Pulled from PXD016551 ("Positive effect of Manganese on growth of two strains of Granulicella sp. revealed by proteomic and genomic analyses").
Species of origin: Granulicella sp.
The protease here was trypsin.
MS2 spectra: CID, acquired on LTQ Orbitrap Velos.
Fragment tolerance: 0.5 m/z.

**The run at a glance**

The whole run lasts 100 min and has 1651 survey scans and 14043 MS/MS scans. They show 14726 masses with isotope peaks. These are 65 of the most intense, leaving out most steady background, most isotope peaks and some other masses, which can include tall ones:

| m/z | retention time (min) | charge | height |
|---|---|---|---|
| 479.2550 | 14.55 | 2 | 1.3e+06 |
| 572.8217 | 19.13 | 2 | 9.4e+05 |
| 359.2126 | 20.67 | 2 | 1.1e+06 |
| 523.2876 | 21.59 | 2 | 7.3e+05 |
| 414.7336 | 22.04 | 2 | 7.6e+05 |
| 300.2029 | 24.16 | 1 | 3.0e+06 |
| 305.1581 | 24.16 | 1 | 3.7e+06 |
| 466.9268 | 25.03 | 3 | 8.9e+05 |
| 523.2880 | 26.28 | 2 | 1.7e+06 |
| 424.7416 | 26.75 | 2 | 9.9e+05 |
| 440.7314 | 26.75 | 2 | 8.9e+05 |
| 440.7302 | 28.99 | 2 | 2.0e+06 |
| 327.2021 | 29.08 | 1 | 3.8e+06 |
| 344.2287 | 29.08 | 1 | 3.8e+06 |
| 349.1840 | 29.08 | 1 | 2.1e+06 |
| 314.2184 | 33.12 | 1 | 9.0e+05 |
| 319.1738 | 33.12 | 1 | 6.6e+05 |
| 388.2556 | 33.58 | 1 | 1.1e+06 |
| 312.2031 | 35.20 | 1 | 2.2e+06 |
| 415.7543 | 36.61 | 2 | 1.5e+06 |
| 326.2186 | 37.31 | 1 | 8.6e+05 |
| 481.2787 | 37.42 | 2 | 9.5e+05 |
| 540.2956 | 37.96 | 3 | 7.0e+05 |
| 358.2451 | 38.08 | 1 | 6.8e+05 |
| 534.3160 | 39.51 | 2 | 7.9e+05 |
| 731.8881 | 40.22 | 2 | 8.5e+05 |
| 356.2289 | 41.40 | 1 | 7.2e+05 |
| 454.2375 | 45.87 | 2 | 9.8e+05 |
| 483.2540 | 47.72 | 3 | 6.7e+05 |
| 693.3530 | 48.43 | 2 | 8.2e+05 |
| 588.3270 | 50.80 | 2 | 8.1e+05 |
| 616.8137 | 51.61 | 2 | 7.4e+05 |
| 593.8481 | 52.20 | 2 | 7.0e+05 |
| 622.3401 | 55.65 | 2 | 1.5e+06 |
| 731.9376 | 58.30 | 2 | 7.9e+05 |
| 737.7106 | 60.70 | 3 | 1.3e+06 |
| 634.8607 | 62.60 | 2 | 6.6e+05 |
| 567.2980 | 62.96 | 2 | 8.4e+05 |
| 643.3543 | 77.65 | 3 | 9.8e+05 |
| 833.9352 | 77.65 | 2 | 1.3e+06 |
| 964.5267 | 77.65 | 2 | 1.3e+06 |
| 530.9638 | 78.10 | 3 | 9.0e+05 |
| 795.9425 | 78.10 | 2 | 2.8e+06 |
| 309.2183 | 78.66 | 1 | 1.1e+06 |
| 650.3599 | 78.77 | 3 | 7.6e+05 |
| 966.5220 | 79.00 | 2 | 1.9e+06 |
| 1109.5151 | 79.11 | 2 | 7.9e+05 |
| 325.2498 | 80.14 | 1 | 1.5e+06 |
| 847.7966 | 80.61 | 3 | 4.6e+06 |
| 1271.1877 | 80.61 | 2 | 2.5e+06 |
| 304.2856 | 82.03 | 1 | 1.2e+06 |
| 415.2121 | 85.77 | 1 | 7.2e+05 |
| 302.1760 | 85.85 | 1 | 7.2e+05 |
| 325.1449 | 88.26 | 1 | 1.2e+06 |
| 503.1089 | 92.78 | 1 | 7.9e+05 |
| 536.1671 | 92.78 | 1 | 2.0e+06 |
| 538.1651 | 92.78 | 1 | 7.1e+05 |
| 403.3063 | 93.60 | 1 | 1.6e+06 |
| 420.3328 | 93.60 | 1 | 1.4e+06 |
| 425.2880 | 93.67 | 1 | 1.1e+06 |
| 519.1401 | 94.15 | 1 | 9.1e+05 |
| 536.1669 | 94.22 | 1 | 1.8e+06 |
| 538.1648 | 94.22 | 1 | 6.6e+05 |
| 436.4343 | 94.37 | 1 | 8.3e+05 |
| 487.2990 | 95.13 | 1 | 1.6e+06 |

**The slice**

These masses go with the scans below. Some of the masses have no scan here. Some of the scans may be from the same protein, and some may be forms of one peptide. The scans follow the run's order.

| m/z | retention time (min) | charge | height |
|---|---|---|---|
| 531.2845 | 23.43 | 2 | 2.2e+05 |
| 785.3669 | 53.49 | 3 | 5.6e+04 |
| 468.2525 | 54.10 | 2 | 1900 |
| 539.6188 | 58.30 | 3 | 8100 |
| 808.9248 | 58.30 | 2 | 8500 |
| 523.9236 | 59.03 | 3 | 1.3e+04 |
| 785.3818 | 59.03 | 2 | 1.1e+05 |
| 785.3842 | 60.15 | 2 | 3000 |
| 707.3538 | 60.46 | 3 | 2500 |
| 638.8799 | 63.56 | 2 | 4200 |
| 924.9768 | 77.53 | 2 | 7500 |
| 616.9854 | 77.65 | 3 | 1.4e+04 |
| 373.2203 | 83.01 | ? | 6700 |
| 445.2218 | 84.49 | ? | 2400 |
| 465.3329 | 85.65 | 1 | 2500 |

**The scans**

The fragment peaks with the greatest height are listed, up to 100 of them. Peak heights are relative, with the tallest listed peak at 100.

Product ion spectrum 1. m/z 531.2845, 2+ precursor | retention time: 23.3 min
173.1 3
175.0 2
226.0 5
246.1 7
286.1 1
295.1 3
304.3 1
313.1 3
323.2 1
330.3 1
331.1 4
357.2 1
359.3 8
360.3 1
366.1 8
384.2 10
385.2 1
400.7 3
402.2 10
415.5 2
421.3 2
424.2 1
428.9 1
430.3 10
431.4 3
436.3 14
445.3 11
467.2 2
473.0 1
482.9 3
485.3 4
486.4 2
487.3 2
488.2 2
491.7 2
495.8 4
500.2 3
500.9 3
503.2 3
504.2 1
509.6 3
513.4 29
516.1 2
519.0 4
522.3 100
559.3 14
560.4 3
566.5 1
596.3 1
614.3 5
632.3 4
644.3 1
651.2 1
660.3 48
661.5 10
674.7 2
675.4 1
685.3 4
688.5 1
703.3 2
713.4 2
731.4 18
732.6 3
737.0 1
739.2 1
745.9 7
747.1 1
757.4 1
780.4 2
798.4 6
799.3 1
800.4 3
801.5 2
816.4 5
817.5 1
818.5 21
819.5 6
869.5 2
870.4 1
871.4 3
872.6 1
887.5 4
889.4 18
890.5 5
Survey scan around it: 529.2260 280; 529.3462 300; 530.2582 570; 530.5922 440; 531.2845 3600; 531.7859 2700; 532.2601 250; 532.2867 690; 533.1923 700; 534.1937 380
Annotated peaks: 173.1 [b2], 246.1 [y2], 313.1 [b4-H2O], 331.1 [b4], 359.3 [y3], 360.3 [y3 iso1], 384.2 [b5-H2O], 385.2 [b5-H2O iso1], 402.2 [b5], 430.3 [y4], 431.4 [y4 iso1], 436.3 [y9-H2O^2], 445.3 [y9^2], 495.8 [y10^2], 503.2 [b6], 522.3 [parent-H2O^2], 559.3 [y5], 560.4 [y5 iso1], 614.3 [b7-H2O], 632.3 [b7], 660.3 [y6], 661.5 [y6 iso1], 685.3 [b8-H2O], 703.3 [b8], 731.4 [y7], 732.6 [y7 iso1], 798.4 [b9-H2O], 799.3 [b9-H2O iso1], 800.4 [y8-H2O], 801.5 [y8-H2O iso1], 816.4 [b9], 817.5 [b9 iso1], 818.5 [y8], 819.5 [y8 iso1], 869.5 [b10-H2O], 870.4 [b10-H2O iso1], 871.4 [y9-H2O], 872.6 [y9-H2O iso1], 887.5 [b10], 889.4 [y9], 890.5 [y9 iso1]
Suggested sequence: ATASATEALAR [almost certain, 99%]

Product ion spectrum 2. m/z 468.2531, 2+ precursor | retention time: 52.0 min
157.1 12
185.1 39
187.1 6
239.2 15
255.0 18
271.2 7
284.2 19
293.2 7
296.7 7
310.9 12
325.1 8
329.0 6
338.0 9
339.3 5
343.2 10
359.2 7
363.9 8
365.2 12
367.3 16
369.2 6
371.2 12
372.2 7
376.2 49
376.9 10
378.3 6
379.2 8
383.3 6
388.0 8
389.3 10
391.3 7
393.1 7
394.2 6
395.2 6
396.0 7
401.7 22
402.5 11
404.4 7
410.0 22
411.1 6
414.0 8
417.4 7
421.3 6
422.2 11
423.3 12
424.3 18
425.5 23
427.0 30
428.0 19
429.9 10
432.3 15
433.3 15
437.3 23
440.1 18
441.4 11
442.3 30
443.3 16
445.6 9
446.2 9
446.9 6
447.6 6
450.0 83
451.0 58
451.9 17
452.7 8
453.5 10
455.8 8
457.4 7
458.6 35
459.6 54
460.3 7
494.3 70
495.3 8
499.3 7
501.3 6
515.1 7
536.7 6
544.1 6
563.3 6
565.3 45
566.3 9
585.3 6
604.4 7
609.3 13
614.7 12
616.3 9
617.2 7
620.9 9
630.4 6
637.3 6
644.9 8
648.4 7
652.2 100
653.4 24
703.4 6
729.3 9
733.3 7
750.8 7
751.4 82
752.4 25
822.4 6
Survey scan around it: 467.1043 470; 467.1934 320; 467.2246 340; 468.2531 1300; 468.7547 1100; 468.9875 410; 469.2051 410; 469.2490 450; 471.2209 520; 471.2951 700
Annotated peaks: 157.1 [a2], 185.1 [b2], 284.2 [b3], 371.2 [b4], 376.2 [y7^2], 424.3 [b5-H2O], 437.3 [y3], 442.3 [b5], 459.6 [parent-H2O^2], 494.3 [y4], 495.3 [y4 iso1], 499.3 [b6], 565.3 [y5], 566.3 [y5 iso1], 652.2 [y6], 653.4 [y6 iso1], 733.3 [y7-H2O], 751.4 [y7], 752.4 [y7 iso1], 822.4 [y8]
Suggested sequence: IAVSAGFRD [almost certain, 99%]

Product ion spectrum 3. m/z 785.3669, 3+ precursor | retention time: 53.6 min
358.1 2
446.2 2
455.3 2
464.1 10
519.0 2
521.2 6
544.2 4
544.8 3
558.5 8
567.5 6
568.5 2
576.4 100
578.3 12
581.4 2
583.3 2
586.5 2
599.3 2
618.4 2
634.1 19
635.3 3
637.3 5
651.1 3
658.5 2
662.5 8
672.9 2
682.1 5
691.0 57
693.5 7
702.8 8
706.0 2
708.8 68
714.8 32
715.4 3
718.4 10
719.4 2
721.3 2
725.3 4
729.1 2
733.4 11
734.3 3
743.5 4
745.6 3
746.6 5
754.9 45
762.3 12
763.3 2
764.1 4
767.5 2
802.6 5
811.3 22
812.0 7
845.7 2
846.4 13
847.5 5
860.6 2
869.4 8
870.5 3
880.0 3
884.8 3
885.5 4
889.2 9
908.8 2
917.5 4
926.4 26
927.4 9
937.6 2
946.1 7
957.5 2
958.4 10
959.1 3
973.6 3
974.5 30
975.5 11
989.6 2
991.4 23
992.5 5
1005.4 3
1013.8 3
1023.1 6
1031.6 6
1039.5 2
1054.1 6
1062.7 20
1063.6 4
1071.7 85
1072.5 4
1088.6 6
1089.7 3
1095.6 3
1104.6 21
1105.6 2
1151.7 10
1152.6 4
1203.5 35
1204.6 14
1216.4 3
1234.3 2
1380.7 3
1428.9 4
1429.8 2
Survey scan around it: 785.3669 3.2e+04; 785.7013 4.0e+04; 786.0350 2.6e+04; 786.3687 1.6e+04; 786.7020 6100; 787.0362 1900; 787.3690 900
Annotated peaks: none
Suggested sequence: none found

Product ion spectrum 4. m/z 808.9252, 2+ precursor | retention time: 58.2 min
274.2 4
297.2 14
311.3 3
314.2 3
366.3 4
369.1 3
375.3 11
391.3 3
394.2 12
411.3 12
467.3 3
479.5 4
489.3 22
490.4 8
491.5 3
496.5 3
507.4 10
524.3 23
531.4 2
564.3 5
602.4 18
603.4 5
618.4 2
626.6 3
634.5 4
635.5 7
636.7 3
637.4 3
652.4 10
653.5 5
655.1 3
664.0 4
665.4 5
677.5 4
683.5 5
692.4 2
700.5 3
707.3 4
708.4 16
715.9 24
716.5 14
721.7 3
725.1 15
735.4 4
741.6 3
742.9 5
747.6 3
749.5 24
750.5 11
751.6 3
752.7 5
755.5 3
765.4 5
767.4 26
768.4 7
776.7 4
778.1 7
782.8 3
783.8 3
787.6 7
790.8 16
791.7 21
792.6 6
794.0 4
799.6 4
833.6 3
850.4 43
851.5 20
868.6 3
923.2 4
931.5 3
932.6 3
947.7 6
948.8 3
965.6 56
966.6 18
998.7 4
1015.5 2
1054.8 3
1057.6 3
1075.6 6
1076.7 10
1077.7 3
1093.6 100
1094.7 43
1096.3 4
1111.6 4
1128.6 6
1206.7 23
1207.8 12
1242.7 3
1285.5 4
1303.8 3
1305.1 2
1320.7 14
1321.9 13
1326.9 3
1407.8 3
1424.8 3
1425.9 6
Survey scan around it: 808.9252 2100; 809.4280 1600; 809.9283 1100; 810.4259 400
Annotated peaks: 274.2 [y2], 297.2 [b3], 375.3 [y3], 394.2 [b4-NH3], 411.3 [b4], 489.3 [y4], 490.4 [y4 iso1], 507.4 [b5-NH3], 524.3 [b5], 602.4 [y5], 603.4 [y5 iso1], 635.5 [b6-NH3], 652.4 [b6], 653.5 [b6 iso1], 715.9 [y12-H2O^2], 725.1 [y12^2], 749.5 [y6], 750.5 [y6 iso1], 767.4 [b7], 768.4 [b7 iso1], 850.4 [y7], 851.5 [y7 iso1], 868.6 [b8], 965.6 [y8], 966.6 [y8 iso1], 1015.5 [b9], 1075.6 [y9-H2O], 1093.6 [y9], 1094.7 [y9 iso1], 1111.6 [b10-NH3], 1128.6 [b10], 1206.7 [y10], 1207.8 [y10 iso1], 1242.7 [b11], 1320.7 [y11], 1321.9 [y11 iso1], 1424.8 [b13-H2O]
Suggested sequence: PAQNIQDTFLNTVR [almost certain, 99%]

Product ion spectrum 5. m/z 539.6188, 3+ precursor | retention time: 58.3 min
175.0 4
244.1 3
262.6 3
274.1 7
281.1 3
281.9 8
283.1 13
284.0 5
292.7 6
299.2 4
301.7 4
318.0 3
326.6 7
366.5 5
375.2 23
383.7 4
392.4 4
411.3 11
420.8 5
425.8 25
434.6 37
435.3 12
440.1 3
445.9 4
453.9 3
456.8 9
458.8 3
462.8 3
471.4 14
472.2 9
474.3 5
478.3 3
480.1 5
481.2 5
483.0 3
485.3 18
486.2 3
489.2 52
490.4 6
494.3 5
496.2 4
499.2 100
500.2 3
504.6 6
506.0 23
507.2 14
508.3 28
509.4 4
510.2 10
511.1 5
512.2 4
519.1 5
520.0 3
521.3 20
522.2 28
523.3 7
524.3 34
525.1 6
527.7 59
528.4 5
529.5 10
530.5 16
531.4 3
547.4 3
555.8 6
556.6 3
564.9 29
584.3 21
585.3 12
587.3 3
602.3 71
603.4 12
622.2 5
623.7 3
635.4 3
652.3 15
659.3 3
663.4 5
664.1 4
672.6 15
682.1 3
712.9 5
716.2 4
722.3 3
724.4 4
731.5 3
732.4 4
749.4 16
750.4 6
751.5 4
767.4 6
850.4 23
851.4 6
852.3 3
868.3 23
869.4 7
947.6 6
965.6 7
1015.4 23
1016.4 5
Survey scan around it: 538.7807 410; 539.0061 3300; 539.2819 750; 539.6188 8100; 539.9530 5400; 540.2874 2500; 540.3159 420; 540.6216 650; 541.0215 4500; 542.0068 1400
The same neutral mass as scan 4, in a different charge state and at about the same time. Shared peaks include scan 4's b8, b9, y2, y3, y4, y5, y6 and y7.
Annotated peaks: 175.0 [y1], 274.1 [y2], 375.2 [y3], 411.3 [b4], 425.8 [y7^2 or b8-H2O^2], 434.6 [b8^2], 489.2 [y4], 490.4 [y4 iso1], 499.2 [b9-H2O^2], 508.3 [b9^2], 524.3 [b5], 525.1 [b5 iso1], 564.9 [b10^2], 584.3 [y5-H2O], 602.3 [y5], 603.4 [y5 iso1], 652.3 [b6], 672.6 [b12^2], 732.4 [y6-NH3], 749.4 [y6], 750.4 [y6 iso1], 767.4 [b7], 850.4 [y7], 868.3 [b8], 869.4 [b8 iso1], 1015.4 [b9], 1016.4 [b9 iso1]
Suggested sequence: PAQNIQDTFLNTVR [almost certain, 99%]

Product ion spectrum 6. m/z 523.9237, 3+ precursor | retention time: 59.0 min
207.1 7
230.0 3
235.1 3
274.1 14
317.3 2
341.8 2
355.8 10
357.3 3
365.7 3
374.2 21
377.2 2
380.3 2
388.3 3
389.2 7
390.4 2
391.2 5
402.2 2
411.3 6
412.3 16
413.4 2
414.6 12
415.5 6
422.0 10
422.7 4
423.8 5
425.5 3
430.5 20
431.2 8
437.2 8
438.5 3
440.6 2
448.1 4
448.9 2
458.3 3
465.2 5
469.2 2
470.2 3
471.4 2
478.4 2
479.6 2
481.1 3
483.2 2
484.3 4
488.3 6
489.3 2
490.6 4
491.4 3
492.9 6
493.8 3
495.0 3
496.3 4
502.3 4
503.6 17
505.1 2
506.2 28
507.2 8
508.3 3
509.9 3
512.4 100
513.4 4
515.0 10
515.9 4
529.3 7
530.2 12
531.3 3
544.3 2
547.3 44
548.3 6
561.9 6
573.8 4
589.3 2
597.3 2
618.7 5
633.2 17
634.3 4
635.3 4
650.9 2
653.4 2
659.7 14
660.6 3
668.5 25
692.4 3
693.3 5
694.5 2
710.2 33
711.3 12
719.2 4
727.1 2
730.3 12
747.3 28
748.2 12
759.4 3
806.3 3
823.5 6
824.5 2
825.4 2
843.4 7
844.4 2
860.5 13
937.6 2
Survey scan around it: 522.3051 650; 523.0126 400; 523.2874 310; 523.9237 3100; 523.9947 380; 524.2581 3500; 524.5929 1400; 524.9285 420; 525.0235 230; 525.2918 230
Annotated peaks: none
Suggested sequence: unknown

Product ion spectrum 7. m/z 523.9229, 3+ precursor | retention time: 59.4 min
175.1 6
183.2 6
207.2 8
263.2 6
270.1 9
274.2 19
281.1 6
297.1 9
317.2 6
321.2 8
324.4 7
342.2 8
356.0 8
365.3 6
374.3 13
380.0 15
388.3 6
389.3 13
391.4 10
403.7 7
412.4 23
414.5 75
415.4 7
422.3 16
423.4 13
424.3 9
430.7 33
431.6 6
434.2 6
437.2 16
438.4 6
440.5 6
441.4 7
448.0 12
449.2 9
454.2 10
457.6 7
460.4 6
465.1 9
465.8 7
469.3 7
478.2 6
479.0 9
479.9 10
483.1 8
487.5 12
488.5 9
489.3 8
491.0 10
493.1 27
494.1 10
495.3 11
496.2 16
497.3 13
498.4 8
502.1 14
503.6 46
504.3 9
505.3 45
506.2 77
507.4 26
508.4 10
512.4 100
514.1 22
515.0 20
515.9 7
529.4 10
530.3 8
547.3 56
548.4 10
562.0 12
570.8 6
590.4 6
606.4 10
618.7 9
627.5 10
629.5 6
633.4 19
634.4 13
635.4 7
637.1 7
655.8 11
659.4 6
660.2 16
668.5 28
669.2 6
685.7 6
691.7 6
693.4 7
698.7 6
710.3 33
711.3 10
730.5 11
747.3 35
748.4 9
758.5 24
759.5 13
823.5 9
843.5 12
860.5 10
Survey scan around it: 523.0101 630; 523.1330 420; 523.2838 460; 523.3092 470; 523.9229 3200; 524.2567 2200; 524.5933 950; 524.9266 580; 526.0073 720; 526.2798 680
Annotated peaks: none
Suggested sequence: no reliable match

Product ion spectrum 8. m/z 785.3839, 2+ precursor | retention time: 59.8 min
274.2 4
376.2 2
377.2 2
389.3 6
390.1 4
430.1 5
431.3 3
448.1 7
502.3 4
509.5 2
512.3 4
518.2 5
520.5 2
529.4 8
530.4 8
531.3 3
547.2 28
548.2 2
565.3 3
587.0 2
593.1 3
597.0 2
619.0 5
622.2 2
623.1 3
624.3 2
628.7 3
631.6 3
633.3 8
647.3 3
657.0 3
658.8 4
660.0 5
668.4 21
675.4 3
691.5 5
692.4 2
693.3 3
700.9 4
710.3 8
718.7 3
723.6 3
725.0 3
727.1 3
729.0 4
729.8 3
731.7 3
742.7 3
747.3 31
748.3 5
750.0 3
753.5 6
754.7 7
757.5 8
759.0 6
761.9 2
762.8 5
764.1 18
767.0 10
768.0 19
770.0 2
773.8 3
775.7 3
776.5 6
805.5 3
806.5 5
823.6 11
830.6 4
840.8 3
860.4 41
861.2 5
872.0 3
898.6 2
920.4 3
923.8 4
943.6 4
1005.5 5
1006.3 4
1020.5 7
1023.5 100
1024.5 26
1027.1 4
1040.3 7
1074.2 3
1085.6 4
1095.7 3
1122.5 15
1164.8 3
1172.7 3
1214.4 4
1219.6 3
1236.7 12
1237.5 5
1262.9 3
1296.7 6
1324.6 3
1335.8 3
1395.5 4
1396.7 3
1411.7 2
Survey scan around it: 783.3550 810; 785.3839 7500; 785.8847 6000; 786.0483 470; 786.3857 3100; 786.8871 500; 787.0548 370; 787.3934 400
Annotated peaks: none
Suggested sequence: no peptide assigned

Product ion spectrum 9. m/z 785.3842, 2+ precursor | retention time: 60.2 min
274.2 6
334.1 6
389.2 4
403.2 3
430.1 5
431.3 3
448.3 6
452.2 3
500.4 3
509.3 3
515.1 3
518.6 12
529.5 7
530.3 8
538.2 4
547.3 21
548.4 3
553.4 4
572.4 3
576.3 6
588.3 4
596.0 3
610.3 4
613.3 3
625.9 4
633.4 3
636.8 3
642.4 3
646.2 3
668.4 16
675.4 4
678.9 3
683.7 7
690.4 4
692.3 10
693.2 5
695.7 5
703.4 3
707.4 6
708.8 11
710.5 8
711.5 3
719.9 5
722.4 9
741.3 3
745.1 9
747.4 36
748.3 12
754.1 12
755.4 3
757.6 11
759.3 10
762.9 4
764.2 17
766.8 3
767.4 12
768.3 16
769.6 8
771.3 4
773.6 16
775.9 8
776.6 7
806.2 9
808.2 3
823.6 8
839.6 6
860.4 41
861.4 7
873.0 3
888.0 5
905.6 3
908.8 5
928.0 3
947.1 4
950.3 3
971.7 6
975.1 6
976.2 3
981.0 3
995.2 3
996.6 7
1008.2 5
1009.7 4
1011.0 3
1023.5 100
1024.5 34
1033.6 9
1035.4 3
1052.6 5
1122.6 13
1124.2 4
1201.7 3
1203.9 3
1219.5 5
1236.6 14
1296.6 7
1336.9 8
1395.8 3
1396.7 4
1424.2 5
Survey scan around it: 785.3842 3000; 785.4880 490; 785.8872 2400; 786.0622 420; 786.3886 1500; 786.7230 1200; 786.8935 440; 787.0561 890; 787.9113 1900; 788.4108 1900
Annotated peaks: none
Suggested sequence: none found

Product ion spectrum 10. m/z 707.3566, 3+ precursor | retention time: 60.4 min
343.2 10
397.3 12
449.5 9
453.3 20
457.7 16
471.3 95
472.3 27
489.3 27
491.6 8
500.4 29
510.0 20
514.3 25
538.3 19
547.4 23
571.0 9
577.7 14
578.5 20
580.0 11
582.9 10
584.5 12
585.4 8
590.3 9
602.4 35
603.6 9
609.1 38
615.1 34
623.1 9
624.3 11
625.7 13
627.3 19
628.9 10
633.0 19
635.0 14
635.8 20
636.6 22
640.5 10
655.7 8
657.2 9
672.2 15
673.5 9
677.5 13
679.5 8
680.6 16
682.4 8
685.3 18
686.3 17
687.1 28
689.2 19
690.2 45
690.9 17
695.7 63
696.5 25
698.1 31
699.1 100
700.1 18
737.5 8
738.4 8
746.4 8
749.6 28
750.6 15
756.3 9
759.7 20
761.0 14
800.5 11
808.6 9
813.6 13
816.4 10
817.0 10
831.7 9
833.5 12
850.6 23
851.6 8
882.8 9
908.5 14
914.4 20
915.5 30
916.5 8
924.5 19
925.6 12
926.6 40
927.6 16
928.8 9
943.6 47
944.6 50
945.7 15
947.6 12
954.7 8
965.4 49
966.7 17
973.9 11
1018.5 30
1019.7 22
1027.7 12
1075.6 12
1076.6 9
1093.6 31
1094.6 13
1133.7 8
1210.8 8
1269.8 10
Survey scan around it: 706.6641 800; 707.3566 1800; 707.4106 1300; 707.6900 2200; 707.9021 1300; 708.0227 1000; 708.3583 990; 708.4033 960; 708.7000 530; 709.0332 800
Against scan 4, the neutral mass is about 503.21 Da heavier. Shared peaks include scan 4's y4, y5, y6, y7 and y9. Moved by the same mass: scan 4's b4 to 914.4 (b8 here).
Annotated peaks: 457.7 [b8^2], 471.3 [y4-H2O], 489.3 [y4], 514.3 [b9^2], 547.4 [y9^2], 578.5 [b10^2], 602.4 [y5], 603.6 [y5 iso1], 635.8 [b11^2], 749.6 [y6], 750.6 [y6 iso1], 816.4 [b14^2], 833.5 [y7-NH3], 850.6 [y7], 851.6 [y7 iso1], 914.4 [b8], 1093.6 [y9], 1094.6 [y9 iso1]
Suggested sequence: (ac)-MDSKPAQNIQDTFLNTVR [almost certain, 99%]

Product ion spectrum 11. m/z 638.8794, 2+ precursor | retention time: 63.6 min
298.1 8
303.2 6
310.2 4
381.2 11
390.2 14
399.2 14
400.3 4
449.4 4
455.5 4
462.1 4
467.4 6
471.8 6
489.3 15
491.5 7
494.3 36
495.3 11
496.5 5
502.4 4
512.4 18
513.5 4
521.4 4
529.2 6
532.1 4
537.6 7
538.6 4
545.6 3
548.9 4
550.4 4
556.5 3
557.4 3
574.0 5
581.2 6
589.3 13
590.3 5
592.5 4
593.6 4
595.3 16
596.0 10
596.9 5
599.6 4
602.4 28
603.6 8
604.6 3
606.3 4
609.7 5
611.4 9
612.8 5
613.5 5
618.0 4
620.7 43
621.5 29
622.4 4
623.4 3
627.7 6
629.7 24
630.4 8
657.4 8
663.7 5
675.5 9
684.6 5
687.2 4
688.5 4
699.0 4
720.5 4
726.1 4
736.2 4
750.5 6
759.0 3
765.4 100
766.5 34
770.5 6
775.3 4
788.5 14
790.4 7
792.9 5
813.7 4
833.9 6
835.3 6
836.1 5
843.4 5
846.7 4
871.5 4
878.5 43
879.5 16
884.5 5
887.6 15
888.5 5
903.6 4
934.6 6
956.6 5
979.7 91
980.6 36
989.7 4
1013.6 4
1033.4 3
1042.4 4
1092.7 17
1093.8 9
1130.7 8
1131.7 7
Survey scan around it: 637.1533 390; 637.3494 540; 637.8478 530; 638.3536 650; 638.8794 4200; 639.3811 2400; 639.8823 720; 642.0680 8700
Annotated peaks: 298.1 [b3], 303.2 [y3], 381.2 [b4-H2O], 390.2 [y4], 399.2 [b4], 400.3 [b4 iso1], 489.3 [y5], 494.3 [b5-H2O], 495.3 [b5-H2O iso1], 512.4 [b5], 513.5 [b5 iso1], 595.3 [y11^2], 602.4 [y6], 657.4 [b6-H2O], 675.5 [b6], 765.4 [y7], 766.5 [y7 iso1], 770.5 [b7-H2O], 788.5 [b7], 878.5 [y8], 879.5 [y8 iso1], 887.6 [b8], 888.5 [b8 iso1], 956.6 [b9-H2O], 979.7 [y9], 980.6 [y9 iso1], 1013.6 [b10-H2O], 1092.7 [y10], 1093.8 [y10 iso1], 1130.7 [b11], 1131.7 [b11 iso1]
Suggested sequence: SPITIYLVSGVK [almost certain, 99%]

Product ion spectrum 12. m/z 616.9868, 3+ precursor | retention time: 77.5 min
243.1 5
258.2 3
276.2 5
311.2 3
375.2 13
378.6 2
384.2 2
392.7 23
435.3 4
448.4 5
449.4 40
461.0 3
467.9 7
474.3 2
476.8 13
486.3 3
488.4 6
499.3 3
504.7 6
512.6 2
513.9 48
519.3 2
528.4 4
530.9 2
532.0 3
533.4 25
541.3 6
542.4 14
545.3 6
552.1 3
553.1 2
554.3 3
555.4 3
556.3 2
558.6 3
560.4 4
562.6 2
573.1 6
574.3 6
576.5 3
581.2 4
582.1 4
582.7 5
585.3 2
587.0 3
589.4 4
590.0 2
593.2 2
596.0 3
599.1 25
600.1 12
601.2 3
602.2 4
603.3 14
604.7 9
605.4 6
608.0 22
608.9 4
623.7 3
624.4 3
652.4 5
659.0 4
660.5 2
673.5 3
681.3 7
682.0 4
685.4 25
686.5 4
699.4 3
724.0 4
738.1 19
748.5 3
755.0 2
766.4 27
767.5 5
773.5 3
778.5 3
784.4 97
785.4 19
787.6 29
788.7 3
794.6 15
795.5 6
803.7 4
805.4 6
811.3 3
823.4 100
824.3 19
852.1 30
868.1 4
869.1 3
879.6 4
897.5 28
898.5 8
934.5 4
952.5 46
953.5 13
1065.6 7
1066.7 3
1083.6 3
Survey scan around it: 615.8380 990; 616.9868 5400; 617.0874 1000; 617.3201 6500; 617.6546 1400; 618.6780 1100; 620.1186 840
Annotated peaks: none
Suggested sequence: no confident match

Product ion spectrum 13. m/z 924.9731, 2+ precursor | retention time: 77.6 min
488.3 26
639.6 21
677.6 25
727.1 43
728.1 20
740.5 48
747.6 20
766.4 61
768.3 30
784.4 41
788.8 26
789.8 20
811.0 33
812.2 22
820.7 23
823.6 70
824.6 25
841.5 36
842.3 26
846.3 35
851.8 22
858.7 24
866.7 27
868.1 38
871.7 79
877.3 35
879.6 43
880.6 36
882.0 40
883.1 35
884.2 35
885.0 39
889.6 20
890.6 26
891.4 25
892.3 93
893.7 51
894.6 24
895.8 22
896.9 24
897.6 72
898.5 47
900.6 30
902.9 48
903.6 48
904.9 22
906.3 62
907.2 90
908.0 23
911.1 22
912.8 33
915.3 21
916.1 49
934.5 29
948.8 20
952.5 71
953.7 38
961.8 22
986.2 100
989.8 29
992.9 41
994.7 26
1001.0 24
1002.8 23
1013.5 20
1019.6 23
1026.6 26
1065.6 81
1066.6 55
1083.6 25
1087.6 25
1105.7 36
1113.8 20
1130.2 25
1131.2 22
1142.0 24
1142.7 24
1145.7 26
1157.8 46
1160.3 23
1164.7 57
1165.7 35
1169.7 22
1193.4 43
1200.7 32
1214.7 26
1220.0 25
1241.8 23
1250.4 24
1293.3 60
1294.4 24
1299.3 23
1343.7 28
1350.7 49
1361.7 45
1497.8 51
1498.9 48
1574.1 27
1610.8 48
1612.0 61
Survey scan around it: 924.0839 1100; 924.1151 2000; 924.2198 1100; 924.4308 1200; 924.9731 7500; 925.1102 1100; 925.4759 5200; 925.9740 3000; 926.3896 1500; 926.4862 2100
Annotated peaks: none
Suggested sequence: unidentified

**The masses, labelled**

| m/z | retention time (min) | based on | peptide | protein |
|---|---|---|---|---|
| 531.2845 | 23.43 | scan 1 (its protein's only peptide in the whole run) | ATASATEALAR | ATP synthase F(0) sector subunit c (A0A7W7ZFM8) (rests on one peptide) |
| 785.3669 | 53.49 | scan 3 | not assigned | - |
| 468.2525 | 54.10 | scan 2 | IAVSAGFRD | rpmH |
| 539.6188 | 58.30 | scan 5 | PAQNIQDTFLNTVR | hfq |
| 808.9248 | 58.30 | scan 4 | PAQNIQDTFLNTVR | hfq |
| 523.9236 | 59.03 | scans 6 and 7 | not assigned | - |
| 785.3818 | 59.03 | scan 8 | not assigned | - |
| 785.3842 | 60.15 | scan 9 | not assigned | - |
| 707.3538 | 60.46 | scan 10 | (ac)-MDSKPAQNIQDTFLNTVR | hfq |
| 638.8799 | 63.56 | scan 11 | SPITIYLVSGVK | hfq |
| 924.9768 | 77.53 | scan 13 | not assigned | - |
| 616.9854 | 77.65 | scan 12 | not assigned | - |
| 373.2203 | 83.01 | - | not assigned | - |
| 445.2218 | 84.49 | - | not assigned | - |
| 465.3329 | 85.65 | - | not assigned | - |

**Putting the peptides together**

- Scans 4, 5, 10 and 11: 3 peptides of RNA-binding protein Hfq (hfq, A0A7W8E1X6, Granulicella aggregans). These scans cover residues 1-18 and 22-33 of its 109 residues.